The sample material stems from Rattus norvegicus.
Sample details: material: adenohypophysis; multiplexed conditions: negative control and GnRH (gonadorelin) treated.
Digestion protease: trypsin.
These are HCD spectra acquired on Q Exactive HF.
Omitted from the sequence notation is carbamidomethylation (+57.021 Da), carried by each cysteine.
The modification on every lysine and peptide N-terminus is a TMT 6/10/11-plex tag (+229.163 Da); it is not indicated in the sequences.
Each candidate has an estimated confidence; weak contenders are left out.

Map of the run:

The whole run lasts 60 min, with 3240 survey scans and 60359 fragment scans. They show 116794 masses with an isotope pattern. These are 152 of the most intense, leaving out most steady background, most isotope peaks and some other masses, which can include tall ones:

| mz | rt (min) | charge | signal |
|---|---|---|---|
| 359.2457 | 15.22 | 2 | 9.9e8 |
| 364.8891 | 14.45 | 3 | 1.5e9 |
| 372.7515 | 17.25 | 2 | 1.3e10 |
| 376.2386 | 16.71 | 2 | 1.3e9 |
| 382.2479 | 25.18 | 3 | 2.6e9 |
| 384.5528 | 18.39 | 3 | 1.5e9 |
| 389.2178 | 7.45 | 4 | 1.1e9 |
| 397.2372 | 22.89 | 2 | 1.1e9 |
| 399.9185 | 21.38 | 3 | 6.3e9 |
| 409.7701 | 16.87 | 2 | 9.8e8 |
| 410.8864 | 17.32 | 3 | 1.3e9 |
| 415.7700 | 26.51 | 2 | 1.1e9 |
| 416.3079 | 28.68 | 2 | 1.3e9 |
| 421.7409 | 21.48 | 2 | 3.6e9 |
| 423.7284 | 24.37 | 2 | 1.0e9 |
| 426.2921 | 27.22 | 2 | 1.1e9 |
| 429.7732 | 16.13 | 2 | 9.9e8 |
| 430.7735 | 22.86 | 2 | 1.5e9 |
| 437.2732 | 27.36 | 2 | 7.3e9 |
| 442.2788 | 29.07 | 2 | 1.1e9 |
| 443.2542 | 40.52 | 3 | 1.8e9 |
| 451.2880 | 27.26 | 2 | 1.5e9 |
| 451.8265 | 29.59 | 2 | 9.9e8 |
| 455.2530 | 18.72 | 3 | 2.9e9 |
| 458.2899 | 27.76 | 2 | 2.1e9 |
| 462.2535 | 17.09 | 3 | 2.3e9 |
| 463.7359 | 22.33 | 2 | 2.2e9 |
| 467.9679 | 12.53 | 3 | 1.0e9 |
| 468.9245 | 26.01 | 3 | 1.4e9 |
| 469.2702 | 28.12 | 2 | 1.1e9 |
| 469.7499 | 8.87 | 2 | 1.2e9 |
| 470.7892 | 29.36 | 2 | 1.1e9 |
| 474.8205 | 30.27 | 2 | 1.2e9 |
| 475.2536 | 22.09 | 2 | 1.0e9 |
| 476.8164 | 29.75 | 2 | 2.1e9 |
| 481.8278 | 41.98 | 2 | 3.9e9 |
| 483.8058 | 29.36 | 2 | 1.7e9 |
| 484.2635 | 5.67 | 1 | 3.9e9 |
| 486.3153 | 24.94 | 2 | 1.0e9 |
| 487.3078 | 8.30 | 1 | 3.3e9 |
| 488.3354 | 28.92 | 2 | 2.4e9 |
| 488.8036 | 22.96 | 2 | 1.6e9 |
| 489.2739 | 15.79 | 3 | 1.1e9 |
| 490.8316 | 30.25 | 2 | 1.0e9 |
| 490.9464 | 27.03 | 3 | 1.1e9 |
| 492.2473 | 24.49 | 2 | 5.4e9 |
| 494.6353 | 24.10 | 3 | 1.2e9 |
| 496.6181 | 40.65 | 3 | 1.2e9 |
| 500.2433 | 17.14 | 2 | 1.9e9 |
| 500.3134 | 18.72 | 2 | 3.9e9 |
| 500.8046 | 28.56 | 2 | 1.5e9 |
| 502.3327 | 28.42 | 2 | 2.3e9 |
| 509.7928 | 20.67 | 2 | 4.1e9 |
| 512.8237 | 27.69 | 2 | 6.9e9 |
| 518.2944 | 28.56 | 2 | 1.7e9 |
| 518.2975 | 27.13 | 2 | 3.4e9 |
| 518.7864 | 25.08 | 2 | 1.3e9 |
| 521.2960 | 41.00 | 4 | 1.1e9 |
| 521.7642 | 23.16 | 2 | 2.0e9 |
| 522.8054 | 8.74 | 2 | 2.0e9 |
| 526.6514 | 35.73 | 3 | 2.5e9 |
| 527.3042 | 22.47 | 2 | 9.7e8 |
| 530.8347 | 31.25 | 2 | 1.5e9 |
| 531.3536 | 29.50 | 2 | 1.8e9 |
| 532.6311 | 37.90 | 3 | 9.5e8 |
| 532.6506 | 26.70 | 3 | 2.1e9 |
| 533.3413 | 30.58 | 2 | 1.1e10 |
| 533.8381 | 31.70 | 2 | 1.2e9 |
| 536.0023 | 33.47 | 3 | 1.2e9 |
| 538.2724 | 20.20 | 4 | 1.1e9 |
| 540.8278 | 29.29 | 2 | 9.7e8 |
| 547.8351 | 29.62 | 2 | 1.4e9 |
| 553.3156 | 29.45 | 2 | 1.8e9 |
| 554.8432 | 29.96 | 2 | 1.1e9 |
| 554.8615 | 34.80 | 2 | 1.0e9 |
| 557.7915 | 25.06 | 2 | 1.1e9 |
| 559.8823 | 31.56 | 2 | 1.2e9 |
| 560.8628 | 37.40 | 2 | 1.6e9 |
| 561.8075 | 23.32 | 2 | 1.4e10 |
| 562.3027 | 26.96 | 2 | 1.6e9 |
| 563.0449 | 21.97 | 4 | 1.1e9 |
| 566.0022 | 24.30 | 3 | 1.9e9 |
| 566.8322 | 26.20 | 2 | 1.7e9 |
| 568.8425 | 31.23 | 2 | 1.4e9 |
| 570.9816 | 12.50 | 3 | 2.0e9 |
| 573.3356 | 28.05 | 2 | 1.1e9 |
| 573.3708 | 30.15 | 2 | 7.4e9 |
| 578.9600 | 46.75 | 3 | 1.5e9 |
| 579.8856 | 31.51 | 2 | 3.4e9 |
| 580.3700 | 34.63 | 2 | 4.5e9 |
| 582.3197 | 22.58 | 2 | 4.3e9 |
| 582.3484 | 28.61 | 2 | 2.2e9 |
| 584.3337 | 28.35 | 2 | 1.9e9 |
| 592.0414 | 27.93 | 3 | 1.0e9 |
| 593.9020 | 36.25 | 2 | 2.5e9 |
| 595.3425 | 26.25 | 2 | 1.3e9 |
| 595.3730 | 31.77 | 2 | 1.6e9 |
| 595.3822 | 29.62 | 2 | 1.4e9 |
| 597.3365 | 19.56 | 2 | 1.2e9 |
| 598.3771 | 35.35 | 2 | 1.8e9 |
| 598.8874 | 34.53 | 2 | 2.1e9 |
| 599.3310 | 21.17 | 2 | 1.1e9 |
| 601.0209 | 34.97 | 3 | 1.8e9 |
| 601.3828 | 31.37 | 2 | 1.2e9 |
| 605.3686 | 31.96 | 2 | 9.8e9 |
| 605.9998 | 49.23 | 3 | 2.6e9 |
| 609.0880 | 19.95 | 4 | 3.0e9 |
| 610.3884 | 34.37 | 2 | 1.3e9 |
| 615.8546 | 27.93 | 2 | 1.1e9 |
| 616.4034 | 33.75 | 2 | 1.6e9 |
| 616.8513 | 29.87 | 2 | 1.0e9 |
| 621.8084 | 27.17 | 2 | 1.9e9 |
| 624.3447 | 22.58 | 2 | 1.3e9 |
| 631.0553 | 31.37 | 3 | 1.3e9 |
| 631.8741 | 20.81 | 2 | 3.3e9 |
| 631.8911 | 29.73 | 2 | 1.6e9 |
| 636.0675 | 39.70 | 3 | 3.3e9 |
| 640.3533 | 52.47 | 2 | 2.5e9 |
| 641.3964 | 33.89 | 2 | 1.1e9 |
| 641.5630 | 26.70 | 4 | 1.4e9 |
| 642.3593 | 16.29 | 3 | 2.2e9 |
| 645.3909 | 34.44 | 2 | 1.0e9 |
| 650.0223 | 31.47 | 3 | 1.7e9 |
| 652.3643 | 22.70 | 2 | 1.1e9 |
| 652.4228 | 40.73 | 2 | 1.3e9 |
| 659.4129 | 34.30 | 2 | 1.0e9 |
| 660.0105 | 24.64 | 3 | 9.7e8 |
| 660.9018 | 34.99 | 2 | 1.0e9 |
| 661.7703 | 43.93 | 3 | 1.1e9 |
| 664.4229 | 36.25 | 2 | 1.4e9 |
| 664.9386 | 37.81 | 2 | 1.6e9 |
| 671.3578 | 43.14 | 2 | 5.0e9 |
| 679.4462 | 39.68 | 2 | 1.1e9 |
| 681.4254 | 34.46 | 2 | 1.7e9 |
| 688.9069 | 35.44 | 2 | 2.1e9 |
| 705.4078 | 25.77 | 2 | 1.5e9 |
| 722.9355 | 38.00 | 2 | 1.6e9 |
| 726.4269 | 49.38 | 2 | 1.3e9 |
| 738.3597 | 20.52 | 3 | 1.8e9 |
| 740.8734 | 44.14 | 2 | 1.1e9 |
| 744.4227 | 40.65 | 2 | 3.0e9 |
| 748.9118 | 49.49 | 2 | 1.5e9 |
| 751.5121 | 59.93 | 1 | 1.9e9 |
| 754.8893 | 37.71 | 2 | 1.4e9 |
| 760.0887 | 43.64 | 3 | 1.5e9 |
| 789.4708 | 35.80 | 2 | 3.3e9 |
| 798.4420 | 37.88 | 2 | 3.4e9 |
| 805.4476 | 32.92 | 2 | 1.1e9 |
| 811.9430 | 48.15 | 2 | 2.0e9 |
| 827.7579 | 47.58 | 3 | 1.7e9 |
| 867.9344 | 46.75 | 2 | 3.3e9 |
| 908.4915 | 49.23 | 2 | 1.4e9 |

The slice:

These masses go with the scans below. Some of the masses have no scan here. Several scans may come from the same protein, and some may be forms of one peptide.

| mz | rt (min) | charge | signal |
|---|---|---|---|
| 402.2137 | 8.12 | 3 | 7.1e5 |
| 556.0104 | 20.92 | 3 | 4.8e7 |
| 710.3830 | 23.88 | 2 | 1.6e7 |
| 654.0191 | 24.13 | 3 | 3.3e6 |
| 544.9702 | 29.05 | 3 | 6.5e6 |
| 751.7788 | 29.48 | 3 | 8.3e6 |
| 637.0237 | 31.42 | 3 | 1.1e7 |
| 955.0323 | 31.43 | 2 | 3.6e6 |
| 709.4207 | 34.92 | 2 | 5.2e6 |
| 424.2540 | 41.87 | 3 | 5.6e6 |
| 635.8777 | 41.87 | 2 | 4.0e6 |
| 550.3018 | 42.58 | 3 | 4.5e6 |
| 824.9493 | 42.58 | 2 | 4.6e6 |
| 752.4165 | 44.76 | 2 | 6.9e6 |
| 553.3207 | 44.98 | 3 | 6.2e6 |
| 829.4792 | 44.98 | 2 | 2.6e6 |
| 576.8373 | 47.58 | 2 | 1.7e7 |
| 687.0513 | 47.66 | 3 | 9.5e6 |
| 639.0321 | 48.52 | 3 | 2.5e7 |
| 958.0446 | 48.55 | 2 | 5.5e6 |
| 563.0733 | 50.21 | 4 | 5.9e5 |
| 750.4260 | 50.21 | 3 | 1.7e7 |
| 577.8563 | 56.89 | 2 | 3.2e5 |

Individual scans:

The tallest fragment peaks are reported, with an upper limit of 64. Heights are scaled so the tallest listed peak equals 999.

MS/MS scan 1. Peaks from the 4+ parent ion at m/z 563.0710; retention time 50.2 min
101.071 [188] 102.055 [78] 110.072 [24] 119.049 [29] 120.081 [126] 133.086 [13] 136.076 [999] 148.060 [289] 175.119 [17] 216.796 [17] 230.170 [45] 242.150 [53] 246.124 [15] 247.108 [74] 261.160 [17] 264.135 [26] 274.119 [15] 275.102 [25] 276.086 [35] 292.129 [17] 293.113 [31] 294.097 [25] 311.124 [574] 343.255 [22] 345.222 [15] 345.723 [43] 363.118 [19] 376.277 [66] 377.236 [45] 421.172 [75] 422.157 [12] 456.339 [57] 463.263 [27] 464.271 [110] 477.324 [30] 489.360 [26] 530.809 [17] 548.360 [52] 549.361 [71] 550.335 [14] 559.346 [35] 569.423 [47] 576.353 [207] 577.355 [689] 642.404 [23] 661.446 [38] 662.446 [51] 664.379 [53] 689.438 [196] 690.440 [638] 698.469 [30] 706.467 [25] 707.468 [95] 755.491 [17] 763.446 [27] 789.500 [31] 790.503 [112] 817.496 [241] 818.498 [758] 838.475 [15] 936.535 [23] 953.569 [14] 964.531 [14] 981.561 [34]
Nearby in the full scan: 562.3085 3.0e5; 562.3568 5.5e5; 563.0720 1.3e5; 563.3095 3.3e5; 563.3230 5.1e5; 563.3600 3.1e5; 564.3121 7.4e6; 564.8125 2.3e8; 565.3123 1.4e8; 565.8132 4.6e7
Ion assignments: 101.071 = imm(Q) | 102.055 = imm(E) | 110.072 = imm(H) | 120.081 = imm(F) | 230.170 = tag ion | 343.255 = b1 | 376.277 = y1 | 456.339 = b2 | 477.324 = y2 | 530.809 = y7++ | 548.360 = y3 | 569.423 = b3 | 661.446 = y4 | 698.469 = b4 | 790.503 = y5-H2O
Ranked matches:
#1 LLLESQEFDHFLATK (confidence 0.90)
Protein: 2-oxoadipate dehydrogenase complex component E1 (Dhtkd1, Q4KLP0)

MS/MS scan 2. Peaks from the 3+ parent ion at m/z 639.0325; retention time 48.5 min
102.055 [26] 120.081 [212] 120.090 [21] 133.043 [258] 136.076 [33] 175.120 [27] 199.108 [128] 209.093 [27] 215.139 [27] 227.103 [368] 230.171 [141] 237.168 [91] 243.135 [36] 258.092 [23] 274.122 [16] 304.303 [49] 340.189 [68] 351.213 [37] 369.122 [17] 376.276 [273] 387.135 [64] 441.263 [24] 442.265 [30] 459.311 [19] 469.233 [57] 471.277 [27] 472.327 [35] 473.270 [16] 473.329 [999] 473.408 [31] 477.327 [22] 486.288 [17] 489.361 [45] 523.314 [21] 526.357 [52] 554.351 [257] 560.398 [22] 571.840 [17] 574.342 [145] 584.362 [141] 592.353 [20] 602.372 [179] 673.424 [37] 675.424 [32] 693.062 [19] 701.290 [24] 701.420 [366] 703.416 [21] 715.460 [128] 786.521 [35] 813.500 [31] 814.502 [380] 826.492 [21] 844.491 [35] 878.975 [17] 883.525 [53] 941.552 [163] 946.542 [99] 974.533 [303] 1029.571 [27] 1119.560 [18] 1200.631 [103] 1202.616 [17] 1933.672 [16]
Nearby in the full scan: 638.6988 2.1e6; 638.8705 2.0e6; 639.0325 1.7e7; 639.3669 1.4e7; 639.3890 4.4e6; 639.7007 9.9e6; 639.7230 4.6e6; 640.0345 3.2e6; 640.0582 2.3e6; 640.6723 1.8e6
Ion assignments: 102.055 = imm(E) | 120.081 = imm(F) | 133.043 = imm(C(cam)) | 199.108 = int. PE-CO | 209.093 = int. PE-H2O | 215.139 = int. EI-CO | 227.103 = int. PE | 230.171 = tag ion | 237.168 = y2++ | 243.135 = int. EI | 258.092 = int. CP | 274.122 = int. LC | 340.189 = int. PEI | 369.122 = int. CPE-H2O | 376.276 = y1 | 387.135 = int. CPE | 441.263 = b2 | 469.233 = int. PEIE | 471.277 = y6++ | 473.329 = y2 | 526.357 = a3 | 554.351 = b3 | 584.362 = y3-H2O | 602.372 = y3 | 673.424 = a4 | 701.420 = b4 | 715.460 = y4 | 814.502 = b5 | 826.492 = y5-H2O | 844.491 = y5 | 941.552 = y6 | 946.542 = a6 | 974.533 = b6 | 1200.631 = b8
Ranked matches:
#1 PNIFLCPEIEPK (confidence 0.99)
Protein: SWI/SNF related, matrix associated, actin dependent regulator of chromatin, subfamily c, member 2 (Smarcc2, D4A510)

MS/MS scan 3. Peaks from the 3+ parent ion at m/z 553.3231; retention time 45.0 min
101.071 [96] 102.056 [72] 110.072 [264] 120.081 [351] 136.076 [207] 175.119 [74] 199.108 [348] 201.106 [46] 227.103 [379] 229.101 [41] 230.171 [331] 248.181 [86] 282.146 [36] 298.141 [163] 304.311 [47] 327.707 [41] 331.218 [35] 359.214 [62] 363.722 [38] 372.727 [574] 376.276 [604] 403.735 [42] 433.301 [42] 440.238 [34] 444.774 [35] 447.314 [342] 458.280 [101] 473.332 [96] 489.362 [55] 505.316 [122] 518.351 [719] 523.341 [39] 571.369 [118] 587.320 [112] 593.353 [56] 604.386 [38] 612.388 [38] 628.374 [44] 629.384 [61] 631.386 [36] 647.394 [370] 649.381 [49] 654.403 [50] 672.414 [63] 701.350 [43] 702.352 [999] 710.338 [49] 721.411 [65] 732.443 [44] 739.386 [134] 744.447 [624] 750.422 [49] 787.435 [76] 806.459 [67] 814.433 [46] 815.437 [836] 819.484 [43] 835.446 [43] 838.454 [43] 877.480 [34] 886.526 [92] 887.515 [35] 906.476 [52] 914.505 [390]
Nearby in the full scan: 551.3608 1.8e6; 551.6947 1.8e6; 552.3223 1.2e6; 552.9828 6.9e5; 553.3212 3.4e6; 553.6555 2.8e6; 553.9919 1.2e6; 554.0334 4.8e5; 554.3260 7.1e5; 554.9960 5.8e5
Ion assignments: 102.056 = imm(E) | 199.108 = int. PE-CO | 227.103 = int. PE | 230.171 = tag ion | 298.141 = int. PEA | 331.218 = a1 | 359.214 = b1 | 363.722 = y5-H2O++ | 372.727 = y5++ | 376.276 = y1 | 447.314 = y2 | 518.351 = y3 | 587.320 = b3 | 629.384 = y4-H2O | 647.394 = y4 | 702.352 = b4 | 744.447 = y5 | 815.437 = b5 | 914.505 = b6
Ranked matches:
#1 ELDDLVPEAAK (confidence 0.90)
Protein: SWI/SNF related, matrix associated, actin dependent regulator of chromatin, subfamily c, member 2 (Smarcc2, D4A510)

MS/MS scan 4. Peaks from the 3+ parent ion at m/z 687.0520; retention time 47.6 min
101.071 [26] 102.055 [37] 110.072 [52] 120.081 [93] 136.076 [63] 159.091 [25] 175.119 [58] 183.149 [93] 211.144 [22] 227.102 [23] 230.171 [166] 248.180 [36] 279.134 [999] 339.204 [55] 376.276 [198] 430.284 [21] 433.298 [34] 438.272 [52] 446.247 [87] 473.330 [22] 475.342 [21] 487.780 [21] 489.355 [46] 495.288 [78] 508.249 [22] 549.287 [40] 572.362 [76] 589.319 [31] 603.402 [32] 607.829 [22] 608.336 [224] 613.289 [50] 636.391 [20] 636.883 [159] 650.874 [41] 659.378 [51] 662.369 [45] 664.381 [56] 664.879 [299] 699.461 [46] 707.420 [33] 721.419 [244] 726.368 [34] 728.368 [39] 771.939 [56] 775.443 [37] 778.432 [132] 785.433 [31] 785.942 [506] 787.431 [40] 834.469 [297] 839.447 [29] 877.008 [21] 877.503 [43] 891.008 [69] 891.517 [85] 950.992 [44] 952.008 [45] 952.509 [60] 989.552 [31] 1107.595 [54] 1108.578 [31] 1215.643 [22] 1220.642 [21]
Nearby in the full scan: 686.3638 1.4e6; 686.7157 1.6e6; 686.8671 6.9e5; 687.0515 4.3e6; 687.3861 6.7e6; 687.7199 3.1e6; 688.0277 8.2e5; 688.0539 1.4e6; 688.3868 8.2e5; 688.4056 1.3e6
Ion assignments: 110.072 = imm(H) | 136.076 = imm(Y) | 175.119 = y1 | 230.171 = tag ion | 430.284 = b2 | 473.330 = a3 | 549.287 = y5-CH4SO | 613.289 = y5 | 636.391 = a4 | 662.369 = y6-CH4SO | 664.381 = b4 | 721.419 = b5 | 726.368 = y6 | 778.432 = b6 | 839.447 = y7 | 891.517 = b7 | 1107.595 = b9
Ranked matches:
#1 LSAYGGITDIIIGM(+15.99)PHR (confidence 0.90)
Protein: 2-oxoadipate dehydrogenase complex component E1 (Dhtkd1, Q4KLP0)

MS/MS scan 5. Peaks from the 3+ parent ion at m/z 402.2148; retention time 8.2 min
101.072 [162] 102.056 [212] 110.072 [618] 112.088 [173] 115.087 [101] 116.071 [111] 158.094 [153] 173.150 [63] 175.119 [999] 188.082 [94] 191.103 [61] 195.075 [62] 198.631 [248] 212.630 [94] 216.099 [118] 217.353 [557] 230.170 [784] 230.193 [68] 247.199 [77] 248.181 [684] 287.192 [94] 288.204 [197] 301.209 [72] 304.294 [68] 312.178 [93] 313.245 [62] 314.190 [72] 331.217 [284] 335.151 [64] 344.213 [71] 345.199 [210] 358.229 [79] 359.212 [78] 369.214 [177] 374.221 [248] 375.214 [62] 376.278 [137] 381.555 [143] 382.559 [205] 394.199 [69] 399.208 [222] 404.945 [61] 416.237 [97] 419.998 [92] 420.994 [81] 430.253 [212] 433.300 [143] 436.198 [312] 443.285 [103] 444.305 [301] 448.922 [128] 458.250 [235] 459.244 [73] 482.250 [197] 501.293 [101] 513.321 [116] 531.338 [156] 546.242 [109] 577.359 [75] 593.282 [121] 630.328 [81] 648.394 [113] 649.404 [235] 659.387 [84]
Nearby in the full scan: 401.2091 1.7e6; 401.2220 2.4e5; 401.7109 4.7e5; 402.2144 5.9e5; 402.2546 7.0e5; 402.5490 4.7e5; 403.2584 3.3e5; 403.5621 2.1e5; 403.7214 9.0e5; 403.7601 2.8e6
Ion assignments: 101.072 = imm(Q) | 110.072 = imm(H) | 112.088 = imm(R-NH3) | 158.094 = y1-NH3 | 175.119 = y1 | 191.103 = y3-H2O++ | 230.170 = tag ion | 312.178 = y2 | 331.217 = b1 | 399.208 = y3 | 444.305 = b2 | 482.250 = y4-CH4SO | 513.321 = b3-H2O | 531.338 = b3 | 546.242 = y4 | 659.387 = b4
Ranked matches:
#1 TLSQM(+15.99)SHR (confidence 0.99)
Protein: Rap guanine nucleotide exchange factor 4 (Rapgef4, Q9Z1C7)

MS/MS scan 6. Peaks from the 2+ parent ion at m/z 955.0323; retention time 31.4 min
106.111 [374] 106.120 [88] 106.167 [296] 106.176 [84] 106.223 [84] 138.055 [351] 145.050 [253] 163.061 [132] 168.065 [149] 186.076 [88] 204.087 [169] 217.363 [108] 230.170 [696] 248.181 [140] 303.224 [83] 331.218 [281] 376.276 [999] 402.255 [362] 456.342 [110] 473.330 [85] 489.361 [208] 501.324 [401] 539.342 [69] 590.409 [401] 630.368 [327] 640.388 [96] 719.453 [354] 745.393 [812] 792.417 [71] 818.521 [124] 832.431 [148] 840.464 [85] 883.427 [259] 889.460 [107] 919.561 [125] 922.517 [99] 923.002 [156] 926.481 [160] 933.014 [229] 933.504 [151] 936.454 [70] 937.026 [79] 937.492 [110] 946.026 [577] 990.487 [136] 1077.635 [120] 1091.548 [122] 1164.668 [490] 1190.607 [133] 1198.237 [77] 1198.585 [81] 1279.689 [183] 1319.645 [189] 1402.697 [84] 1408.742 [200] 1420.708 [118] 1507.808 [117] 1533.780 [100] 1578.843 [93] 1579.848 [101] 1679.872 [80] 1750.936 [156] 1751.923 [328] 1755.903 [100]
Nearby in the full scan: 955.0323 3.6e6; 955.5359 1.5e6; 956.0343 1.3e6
Ion assignments: 230.170 = tag ion | 303.224 = a1 | 331.218 = b1 | 376.276 = y1 | 402.255 = b2 | 473.330 = a3 | 489.361 = y2 | 501.324 = b3 | 590.409 = y3 | 630.368 = b4 | 719.453 = y4 | 745.393 = b5 | 818.521 = y5 | 832.431 = b6 | 889.460 = b7 | 919.561 = y6 | 946.026 = precursor-H2O++ | 990.487 = b8 | 1077.635 = y8 | 1091.548 = b9 | 1164.668 = y9 | 1190.607 = b10 | 1279.689 = y10 | 1319.645 = b11 | 1402.697 = b12-H2O | 1408.742 = y11 | 1420.708 = b12 | 1507.808 = y12 | 1533.780 = b13 | 1578.843 = y13 | 1579.848 = y13 13C
Ranked matches:
#1 TAVEDSGTTVETIK (confidence 0.99)
Protein: E3 ubiquitin protein ligase (Rnf20, D3ZYQ9)

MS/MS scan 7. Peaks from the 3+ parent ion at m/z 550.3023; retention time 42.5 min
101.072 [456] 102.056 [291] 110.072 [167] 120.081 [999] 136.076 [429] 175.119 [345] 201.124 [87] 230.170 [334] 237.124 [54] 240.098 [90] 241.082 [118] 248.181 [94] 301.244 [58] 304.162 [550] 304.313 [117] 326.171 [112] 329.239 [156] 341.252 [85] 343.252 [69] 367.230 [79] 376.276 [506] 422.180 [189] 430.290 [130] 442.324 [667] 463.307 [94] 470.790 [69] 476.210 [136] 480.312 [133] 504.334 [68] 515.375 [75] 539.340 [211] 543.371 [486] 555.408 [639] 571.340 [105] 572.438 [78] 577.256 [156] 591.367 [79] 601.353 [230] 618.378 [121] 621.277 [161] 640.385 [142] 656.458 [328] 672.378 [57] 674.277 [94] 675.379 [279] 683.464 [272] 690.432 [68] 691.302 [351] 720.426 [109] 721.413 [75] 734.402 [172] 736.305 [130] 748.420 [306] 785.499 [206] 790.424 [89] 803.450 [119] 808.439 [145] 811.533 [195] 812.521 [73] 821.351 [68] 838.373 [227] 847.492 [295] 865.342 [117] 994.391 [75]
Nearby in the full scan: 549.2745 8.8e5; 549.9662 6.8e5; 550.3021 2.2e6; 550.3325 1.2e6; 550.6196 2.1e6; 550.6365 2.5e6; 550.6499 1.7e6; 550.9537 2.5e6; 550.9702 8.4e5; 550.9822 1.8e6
Ion assignments: 101.072 = imm(Q) | 102.056 = imm(E) | 120.081 = imm(F) | 175.119 = y1 | 230.170 = tag ion | 301.244 = a1 | 304.162 = y2 | 329.239 = b1 | 442.324 = b2 | 476.210 = y4 | 555.408 = b3 | 577.256 = y5 | 674.277 = y6-NH3 | 683.464 = b4 | 691.302 = y6 | 811.533 = b5 | 821.351 = y7-NH3 | 838.373 = y7
Ranked matches:
#1 VLLQQFNTGDER (confidence 0.99)
Protein: Rap guanine nucleotide exchange factor 4 (Rapgef4, Q9Z1C7)
Apparently also in the isolation window: LSLLEEDAQSCR/3 at m/z 550.62, with 422.180 = y3 | 430.290 = b2 | 543.371 = b3 | 621.277 = y5 | 656.458 = b4 | 736.305 = y6 | 785.499 = b5 | 994.391 = y8

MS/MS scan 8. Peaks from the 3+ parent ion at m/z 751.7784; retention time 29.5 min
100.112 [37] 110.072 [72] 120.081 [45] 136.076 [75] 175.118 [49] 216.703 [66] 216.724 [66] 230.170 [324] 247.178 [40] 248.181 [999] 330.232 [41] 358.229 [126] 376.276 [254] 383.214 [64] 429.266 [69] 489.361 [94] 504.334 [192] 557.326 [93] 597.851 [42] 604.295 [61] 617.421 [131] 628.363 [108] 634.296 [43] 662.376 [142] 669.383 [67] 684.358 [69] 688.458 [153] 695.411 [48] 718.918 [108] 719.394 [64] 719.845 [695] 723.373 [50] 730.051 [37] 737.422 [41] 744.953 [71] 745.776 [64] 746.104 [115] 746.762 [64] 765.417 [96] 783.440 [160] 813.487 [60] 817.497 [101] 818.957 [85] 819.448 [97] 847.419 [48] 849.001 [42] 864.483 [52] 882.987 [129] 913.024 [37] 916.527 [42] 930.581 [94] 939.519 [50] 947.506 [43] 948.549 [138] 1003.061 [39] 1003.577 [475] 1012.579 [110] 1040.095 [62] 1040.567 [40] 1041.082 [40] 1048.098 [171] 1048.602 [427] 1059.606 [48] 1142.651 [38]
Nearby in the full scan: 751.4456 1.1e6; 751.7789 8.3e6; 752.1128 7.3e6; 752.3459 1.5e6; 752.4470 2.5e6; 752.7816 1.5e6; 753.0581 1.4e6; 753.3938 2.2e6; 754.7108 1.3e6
Ion assignments: no assignments
Ranked matches: unassigned

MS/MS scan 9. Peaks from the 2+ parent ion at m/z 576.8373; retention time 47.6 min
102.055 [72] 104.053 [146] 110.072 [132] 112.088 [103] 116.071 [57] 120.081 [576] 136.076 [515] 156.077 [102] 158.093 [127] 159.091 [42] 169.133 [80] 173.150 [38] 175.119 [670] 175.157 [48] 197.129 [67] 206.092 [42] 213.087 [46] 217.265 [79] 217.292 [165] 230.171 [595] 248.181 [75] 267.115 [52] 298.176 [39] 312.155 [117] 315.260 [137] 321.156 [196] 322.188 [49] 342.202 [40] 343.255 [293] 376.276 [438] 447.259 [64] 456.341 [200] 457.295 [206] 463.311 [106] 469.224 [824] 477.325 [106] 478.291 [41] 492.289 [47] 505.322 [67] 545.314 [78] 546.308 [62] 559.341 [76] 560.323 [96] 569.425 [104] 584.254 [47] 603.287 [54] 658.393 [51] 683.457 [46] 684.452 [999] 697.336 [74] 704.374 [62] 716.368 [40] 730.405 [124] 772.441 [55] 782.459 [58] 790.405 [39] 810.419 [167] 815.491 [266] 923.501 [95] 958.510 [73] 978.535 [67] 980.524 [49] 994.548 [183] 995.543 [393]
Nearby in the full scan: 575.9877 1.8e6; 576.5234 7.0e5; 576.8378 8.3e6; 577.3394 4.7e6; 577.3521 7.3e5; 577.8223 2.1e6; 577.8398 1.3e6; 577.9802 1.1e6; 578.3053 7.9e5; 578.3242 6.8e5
Ion assignments: 104.053 = imm(M) | 112.088 = imm(R-NH3) | 136.076 = imm(Y) | 158.093 = y1-NH3 | 175.119 = y1 | 230.171 = tag ion | 315.260 = a1 | 321.156 = y2-NH3 | 342.202 = int. LLD | 343.255 = b1 | 456.341 = b2 | 469.224 = y3 | 569.425 = b3 | 584.254 = y4 | 684.452 = b4 | 697.336 = y5 | 810.419 = y6 | 815.491 = b5
Ranked matches:
#1 LLLDMYR (confidence 0.90)
#2 IILDMYR (confidence 0.05)
Protein: E3 ubiquitin protein ligase (Rnf20, D3ZYQ9)

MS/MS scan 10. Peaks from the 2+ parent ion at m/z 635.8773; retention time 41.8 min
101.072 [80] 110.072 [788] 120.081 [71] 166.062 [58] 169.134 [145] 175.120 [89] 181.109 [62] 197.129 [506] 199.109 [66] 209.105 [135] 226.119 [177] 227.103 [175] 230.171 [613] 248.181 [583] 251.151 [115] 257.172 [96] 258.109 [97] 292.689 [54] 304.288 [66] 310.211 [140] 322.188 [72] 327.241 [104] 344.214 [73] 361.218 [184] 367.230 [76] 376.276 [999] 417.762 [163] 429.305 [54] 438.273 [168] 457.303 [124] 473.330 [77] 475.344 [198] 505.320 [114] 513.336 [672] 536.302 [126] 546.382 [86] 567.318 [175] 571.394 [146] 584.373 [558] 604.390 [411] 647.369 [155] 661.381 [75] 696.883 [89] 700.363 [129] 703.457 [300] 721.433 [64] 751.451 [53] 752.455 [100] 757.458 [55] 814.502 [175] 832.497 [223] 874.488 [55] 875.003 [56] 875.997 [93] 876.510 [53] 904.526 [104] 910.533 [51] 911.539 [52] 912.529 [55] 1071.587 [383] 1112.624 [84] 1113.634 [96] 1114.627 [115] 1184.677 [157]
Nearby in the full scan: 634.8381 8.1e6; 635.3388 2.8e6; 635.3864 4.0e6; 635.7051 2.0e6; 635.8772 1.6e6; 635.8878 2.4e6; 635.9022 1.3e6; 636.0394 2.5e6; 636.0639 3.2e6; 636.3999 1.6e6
Ion assignments: 110.072 = imm(H) | 120.081 = imm(F) | 175.120 = y1 | 230.171 = tag ion | 367.230 = b1 | 571.394 = y5 | 700.363 = b4 | 757.458 = y7 | 904.526 = y8
Ranked matches:
#1 HFADIILGR (confidence 0.90)
Protein: ADP-ribosyl cyclase/cyclic ADP-ribose hydrolase 1 (Cd38, Q64244)

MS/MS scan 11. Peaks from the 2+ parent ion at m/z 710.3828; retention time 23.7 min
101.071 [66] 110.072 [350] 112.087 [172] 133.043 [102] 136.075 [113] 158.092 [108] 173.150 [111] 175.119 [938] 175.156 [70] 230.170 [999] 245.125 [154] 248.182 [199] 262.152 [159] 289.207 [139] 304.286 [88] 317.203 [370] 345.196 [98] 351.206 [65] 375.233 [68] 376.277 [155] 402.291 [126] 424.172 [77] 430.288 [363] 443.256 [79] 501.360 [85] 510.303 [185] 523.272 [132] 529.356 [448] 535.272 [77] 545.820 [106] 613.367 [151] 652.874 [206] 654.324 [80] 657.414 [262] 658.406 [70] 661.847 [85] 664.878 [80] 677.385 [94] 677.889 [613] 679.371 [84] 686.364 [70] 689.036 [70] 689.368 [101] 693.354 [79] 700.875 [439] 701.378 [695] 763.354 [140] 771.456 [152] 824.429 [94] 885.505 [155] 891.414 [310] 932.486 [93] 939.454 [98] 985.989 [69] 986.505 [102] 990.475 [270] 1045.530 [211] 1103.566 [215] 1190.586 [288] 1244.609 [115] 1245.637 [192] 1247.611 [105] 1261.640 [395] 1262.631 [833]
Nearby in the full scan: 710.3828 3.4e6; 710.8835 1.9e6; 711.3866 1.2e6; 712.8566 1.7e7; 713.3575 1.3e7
Ion assignments: 101.071 = imm(Q) | 112.087 = imm(R-NH3) | 133.043 = imm(C(cam)) | 158.092 = y1-NH3 | 175.119 = y1 | 230.170 = tag ion | 245.125 = y2-NH3 | 262.152 = y2 | 289.207 = a1 | 317.203 = b1 | 375.233 = y3 | 402.291 = a2 | 430.288 = b2 | 501.360 = a3 | 529.356 = b3 | 535.272 = y4 | 657.414 = b4 | 701.378 = precursor-H2O++ | 763.354 = y6 | 771.456 = b5 | 885.505 = b6 | 891.414 = y7 | 990.475 = y8 | 1045.530 = b7 | 1103.566 = y9 | 1245.637 = b9
Ranked matches:
#1 SLVQNNCLSR (confidence 0.99)
Protein: SWI/SNF related, matrix associated, actin dependent regulator of chromatin, subfamily c, member 2 (Smarcc2, D4A510)

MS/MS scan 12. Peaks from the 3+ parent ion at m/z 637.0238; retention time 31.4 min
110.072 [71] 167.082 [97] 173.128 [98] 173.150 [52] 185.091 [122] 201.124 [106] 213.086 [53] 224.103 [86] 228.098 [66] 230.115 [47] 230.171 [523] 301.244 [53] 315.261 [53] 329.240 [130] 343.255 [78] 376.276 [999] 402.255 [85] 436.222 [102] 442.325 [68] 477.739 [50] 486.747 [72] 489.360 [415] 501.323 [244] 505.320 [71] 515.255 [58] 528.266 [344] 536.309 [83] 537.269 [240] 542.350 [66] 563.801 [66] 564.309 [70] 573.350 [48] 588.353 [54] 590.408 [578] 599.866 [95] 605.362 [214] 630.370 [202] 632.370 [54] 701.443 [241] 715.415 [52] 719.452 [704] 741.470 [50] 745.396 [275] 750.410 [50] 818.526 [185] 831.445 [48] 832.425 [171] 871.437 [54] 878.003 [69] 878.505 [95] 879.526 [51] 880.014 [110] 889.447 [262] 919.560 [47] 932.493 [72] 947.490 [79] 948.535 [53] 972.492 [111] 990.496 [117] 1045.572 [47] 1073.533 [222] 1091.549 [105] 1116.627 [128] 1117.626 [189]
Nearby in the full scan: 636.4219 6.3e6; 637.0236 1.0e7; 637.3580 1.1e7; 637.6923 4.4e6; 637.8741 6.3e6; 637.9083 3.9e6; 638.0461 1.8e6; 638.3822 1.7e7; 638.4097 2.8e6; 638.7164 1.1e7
Same neutral mass as scan 6, at another charge and at about the same time. Recurring here: scan 6's b8, b9, y1, y2, y3, y4, y5 and y6.
Ion assignments: 173.128 = int. TV-CO | 201.124 = int. TV | 230.171 = tag ion | 376.276 = y1 | 402.255 = b2 | 489.360 = y2 | 501.323 = b3 | 590.408 = y3 | 630.370 = b4 | 701.443 = y4-H2O | 719.452 = y4 | 745.396 = b5 | 818.526 = y5 | 832.425 = b6 | 871.437 = b7-H2O | 889.447 = b7 | 919.560 = y6 | 972.492 = b8-H2O | 990.496 = b8 | 1073.533 = b9-H2O | 1091.549 = b9
Ranked matches:
#1 TAVEDSGTTVETIK (confidence 0.99)
Protein: E3 ubiquitin protein ligase (Rnf20, D3ZYQ9)

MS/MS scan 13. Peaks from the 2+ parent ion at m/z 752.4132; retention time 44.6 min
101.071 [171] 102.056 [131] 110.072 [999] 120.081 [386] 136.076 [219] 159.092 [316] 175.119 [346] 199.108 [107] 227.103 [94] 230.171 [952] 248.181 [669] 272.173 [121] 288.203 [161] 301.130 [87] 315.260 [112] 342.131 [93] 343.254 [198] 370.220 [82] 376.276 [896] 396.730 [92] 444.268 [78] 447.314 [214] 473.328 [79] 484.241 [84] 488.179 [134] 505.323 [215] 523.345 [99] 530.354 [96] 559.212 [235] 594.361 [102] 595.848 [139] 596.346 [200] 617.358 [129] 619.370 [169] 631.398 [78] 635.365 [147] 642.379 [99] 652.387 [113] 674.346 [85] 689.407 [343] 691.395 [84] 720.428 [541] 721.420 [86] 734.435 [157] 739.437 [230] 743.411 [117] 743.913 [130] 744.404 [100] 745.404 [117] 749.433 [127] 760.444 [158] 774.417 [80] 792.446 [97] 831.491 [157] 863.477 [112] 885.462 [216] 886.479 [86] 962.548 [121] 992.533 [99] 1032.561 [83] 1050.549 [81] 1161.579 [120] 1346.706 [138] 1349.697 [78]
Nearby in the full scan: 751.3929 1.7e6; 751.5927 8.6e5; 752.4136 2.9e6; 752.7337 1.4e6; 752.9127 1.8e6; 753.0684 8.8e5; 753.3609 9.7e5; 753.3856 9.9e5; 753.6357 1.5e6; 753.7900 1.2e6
Ion assignments: 102.056 = imm(E) | 110.072 = imm(H) | 120.081 = imm(F) | 175.119 = y1 | 230.171 = tag ion | 315.260 = a1 | 343.254 = b1 | 619.370 = b3 | 743.411 = precursor-H2O++ | 743.913 = precursor-H2O++ 13C | 863.477 = b5 | 885.462 = y7 | 992.533 = b6 | 1161.579 = y9
Ranked matches:
#1 LFEPFEVHTR (confidence 0.98)
Protein: Protein THEM6 (Them6, Q5XIE1)

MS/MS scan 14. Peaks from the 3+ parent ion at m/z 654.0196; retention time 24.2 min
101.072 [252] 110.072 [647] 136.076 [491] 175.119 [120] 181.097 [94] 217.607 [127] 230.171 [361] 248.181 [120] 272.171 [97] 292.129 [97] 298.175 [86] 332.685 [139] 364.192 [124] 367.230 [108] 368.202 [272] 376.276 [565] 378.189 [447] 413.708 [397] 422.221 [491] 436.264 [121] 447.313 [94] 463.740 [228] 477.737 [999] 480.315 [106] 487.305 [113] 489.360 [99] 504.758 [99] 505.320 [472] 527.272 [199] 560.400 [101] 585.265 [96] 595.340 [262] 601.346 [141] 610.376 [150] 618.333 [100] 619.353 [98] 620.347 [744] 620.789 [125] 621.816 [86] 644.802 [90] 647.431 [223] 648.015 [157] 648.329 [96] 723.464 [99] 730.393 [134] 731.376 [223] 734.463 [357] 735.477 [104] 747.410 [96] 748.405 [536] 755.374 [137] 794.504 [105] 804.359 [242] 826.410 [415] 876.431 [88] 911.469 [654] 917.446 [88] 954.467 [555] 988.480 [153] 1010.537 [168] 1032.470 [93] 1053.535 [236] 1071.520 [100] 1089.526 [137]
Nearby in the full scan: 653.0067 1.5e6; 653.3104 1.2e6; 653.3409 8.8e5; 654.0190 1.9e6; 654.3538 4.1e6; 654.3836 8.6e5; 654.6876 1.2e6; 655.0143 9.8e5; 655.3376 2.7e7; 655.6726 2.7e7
Ion assignments: 101.072 = imm(Q) | 110.072 = imm(H) | 230.171 = tag ion | 376.276 = y1 | 436.264 = y6++ | 489.360 = y2 | 560.400 = y3 | 647.431 = y4 | 648.015 = precursor-H2O+++ | 734.463 = y5 | 804.359 = b5 | 917.446 = b6 | 988.480 = b7 | 1071.520 = b8-H2O | 1089.526 = b8
Ranked matches:
#1 QDSEDLATHSSALK (confidence 0.99)
Protein: E3 ubiquitin protein ligase (Rnf20, D3ZYQ9)

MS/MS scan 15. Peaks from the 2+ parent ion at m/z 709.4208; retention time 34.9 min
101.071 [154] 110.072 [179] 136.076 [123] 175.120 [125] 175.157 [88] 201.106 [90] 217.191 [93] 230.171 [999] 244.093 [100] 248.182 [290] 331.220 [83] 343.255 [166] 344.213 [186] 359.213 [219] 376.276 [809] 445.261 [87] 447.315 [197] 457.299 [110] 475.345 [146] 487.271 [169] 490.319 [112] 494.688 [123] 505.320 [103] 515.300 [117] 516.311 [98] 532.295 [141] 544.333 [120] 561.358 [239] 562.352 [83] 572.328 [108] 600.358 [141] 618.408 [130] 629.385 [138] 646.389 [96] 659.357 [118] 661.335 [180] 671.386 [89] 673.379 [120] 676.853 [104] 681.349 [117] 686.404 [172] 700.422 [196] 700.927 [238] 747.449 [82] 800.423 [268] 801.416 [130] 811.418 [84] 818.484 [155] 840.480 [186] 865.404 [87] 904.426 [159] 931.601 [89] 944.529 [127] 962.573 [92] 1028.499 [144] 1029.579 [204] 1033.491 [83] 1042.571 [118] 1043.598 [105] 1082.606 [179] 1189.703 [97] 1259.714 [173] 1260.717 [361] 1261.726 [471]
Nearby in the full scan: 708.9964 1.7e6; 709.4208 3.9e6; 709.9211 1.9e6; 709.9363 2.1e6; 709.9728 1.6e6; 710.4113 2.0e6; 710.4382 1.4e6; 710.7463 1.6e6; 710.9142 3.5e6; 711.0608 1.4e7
Ion assignments: 101.071 = imm(Q) | 230.171 = tag ion | 331.220 = a1 | 359.213 = b1 | 376.276 = y1 | 487.271 = b2 | 505.320 = y2 | 600.358 = b3 | 618.408 = y3 | 671.386 = b4 | 700.422 = precursor-H2O++ | 700.927 = precursor-H2O++ 13C | 747.449 = y4 | 818.484 = y5 | 1042.571 = b7
Ranked matches:
#1 EQLAELEK (confidence 0.99)
Protein: Rap guanine nucleotide exchange factor 4 (Rapgef4, Q9Z1C7)

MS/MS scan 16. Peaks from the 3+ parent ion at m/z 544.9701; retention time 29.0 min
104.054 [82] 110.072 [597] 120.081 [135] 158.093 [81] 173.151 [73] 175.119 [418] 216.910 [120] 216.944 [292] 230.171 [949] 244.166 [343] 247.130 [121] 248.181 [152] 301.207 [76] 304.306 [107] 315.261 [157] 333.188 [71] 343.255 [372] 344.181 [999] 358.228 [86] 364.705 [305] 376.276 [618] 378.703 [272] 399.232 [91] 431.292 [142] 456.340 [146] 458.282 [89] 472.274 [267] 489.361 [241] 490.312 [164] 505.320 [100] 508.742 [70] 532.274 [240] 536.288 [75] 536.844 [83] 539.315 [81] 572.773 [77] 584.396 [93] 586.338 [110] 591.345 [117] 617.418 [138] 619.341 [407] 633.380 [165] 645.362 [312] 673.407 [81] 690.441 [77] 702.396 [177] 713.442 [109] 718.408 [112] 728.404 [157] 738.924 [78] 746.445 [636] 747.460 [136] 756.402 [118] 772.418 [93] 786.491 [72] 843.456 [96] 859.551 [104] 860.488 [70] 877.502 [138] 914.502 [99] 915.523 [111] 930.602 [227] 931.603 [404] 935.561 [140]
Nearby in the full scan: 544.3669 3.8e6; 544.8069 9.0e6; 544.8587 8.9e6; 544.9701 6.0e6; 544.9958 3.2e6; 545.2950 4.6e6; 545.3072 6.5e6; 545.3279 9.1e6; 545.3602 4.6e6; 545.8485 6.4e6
Ion assignments: 104.054 = imm(M) | 110.072 = imm(H) | 120.081 = imm(F) | 230.171 = tag ion | 358.228 = b1 | 376.276 = y1 | 378.703 = b4++ | 472.274 = b2 | 489.361 = y2 | 508.742 = b6++ | 572.773 = b7++ | 591.345 = a3 | 617.418 = y3 | 619.341 = b3 | 728.404 = a4 | 756.402 = b4 | 877.502 = y5
Ranked matches:
#1 QNFHMEQLK (confidence 0.99)
Protein: a variant or close relative of SWI/SNF related, matrix associated, actin dependent regulator of chromatin, subfamily c, member 2 (Smarcc2, D4A510)

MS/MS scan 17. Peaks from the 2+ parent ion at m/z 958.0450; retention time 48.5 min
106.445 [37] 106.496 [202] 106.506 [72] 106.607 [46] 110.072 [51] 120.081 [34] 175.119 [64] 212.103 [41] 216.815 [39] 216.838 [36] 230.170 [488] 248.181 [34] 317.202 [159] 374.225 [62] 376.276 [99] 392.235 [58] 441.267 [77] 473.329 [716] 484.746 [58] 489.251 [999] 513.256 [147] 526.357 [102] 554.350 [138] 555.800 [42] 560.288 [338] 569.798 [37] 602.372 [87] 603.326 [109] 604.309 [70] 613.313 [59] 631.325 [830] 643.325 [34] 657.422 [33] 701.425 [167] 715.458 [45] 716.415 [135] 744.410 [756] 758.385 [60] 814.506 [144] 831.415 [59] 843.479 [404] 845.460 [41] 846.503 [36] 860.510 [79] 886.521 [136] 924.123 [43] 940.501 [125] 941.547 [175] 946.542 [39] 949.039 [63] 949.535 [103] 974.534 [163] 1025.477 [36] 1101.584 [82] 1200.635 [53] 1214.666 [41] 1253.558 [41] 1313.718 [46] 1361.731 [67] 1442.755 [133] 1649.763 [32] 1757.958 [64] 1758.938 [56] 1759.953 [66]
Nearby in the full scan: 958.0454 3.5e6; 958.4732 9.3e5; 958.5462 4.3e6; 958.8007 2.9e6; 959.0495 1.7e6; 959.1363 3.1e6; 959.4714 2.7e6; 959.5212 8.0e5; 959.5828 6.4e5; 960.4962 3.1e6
Same neutral mass as scan 2, at another charge and at about the same time. Recurring here: scan 2's b5, b6, b8, y1, y2, y3, y4 and y6.
Ion assignments: 120.081 = imm(F) | 230.170 = tag ion | 376.276 = y1 | 441.267 = b2 | 473.329 = y2 | 526.357 = a3 | 554.350 = b3 | 602.372 = y3 | 701.425 = b4 | 715.458 = y4 | 814.506 = b5 | 941.547 = y6 | 946.542 = a6 | 949.039 = precursor-H2O++ | 949.535 = precursor-NH3++ | 974.534 = b6 | 1101.584 = y7 | 1200.635 = b8 | 1214.666 = y8 | 1313.718 = b9 | 1361.731 = y9 | 1442.755 = b10
Ranked matches:
#1 PNIFLCPEIEPK (confidence 0.99)
Protein: SWI/SNF related, matrix associated, actin dependent regulator of chromatin, subfamily c, member 2 (Smarcc2, D4A510)

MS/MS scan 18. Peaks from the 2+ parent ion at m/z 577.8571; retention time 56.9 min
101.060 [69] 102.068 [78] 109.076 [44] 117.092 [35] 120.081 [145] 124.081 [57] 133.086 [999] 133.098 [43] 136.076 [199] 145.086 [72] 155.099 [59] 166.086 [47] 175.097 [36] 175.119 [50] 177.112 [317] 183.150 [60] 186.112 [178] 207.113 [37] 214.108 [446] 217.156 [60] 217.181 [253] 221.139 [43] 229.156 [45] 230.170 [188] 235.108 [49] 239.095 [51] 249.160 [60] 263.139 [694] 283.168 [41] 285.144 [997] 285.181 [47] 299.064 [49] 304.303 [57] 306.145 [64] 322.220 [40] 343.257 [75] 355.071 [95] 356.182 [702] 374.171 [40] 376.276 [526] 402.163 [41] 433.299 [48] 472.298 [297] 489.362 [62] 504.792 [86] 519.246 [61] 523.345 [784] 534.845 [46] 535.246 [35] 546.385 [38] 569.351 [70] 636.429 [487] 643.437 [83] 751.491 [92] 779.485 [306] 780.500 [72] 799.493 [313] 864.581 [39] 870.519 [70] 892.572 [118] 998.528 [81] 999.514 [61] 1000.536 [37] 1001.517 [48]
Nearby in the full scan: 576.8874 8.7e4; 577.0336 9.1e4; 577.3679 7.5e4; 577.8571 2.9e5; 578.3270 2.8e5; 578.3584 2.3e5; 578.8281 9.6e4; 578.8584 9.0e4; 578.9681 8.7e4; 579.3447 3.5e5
Ion assignments: 120.081 = imm(F) | 166.086 = y1 | 230.170 = tag ion | 263.139 = y2 | 343.257 = b1 | 472.298 = b2 | 569.351 = b3 | 751.491 = a5 | 779.485 = b5 | 864.581 = a6 | 892.572 = b6
Ranked matches:
#1 LEPPLIPF (confidence 0.99)
Protein: Rap guanine nucleotide exchange factor 4 (Rapgef4, Q9Z1C7)

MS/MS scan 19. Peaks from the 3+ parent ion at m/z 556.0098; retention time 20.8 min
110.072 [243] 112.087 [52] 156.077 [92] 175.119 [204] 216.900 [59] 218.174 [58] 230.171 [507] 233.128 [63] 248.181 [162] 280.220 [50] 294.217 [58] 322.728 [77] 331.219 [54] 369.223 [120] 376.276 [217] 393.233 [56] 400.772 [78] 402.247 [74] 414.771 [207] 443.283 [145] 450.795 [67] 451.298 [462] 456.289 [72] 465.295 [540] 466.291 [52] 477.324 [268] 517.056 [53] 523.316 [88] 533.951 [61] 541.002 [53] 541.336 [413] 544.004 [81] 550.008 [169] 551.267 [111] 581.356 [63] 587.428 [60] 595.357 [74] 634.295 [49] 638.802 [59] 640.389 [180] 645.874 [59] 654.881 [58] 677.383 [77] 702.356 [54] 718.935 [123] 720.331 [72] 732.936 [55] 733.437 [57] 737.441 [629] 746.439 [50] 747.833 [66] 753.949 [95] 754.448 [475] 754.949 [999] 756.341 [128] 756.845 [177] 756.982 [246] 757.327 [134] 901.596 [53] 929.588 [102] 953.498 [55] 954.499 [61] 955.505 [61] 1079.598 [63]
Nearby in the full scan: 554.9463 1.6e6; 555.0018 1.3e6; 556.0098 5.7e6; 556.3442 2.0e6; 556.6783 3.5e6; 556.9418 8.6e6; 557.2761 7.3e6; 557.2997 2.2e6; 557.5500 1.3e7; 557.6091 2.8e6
Ion assignments: 230.171 = tag ion | 294.217 = b1++ | 322.728 = b2++ | 369.223 = y4++ | 376.276 = y1 | 414.771 = b4++ | 456.289 = b5-H2O++ | 465.295 = b5++ | 477.324 = y2 | 550.008 = precursor-H2O+++ | 587.428 = b1 | 595.357 = b7++ | 640.389 = y3 | 645.874 = b8++ | 737.441 = y4 | 929.588 = b5 | 1079.598 = y8
Ranked matches:
#1 KGPSTPYTK (confidence 0.99)
Protein: SWI/SNF related, matrix associated, actin dependent regulator of chromatin, subfamily c, member 2 (Smarcc2, D4A510)

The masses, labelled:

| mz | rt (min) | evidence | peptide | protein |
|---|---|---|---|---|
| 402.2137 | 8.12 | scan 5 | TLSQM(+15.99)SHR | Rapgef4 |
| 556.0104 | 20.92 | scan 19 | KGPSTPYTK | Smarcc2 |
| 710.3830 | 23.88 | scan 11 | SLVQNNCLSR | Smarcc2 |
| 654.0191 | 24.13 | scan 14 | QDSEDLATHSSALK | Rnf20 |
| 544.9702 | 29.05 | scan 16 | QNFHMEQLK | a variant or close relative of Smarcc2 |
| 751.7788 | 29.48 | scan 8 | unassigned | - |
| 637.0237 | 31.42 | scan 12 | TAVEDSGTTVETIK | Rnf20 |
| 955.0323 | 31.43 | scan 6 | TAVEDSGTTVETIK | Rnf20 |
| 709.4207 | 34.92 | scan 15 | EQLAELEK | Rapgef4 |
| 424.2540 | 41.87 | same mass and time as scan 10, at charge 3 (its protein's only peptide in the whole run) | HFADIILGR | Cd38 (rests on one peptide) |
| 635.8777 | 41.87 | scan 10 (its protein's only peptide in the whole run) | HFADIILGR | Cd38 (rests on one peptide) |
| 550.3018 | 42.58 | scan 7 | VLLQQFNTGDER | Rapgef4 |
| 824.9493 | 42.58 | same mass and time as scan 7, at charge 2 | VLLQQFNTGDER | Rapgef4 |
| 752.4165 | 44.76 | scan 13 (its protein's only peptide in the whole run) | LFEPFEVHTR | Them6 (rests on one peptide) |
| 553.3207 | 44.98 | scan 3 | ELDDLVPEAAK | Smarcc2 |
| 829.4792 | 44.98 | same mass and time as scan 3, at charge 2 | ELDDLVPEAAK | Smarcc2 |
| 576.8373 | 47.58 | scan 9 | LLLDMYR | Rnf20 |
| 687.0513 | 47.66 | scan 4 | LSAYGGITDIIIGM(+15.99)PHR | Dhtkd1 |
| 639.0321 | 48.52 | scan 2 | PNIFLCPEIEPK | Smarcc2 |
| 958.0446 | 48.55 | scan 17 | PNIFLCPEIEPK | Smarcc2 |
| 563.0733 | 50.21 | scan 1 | LLLESQEFDHFLATK | Dhtkd1 |
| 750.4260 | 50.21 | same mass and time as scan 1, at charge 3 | LLLESQEFDHFLATK | Dhtkd1 |
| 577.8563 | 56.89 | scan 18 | LEPPLIPF | Rapgef4 |

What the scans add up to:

- Scans 1 and 4: 2 peptides of 2-oxoadipate dehydrogenase complex component E1 (Dhtkd1, Q4KLP0). These scans cover residues 169-183 and 208-224 of its 920 residues.
- Scans 2, 3, 11, 16, 17 and 19: 5 peptides of SWI/SNF related, matrix associated, actin dependent regulator of chromatin, subfamily c, member 2 (Smarcc2, D4A510) or of its close relatives.
- Scans 5, 7, 15 and 18: 4 peptides of Rap guanine nucleotide exchange factor 4 (Rapgef4, Q9Z1C7). These scans cover residues 46-53, 71-82, 341-348 and 423-430 of its 436 residues.
- Scans 6, 9, 12 and 14: 3 peptides of E3 ubiquitin protein ligase (Rnf20, D3ZYQ9). These scans cover residues 23-36, 538-551 and 643-649 of its 973 residues.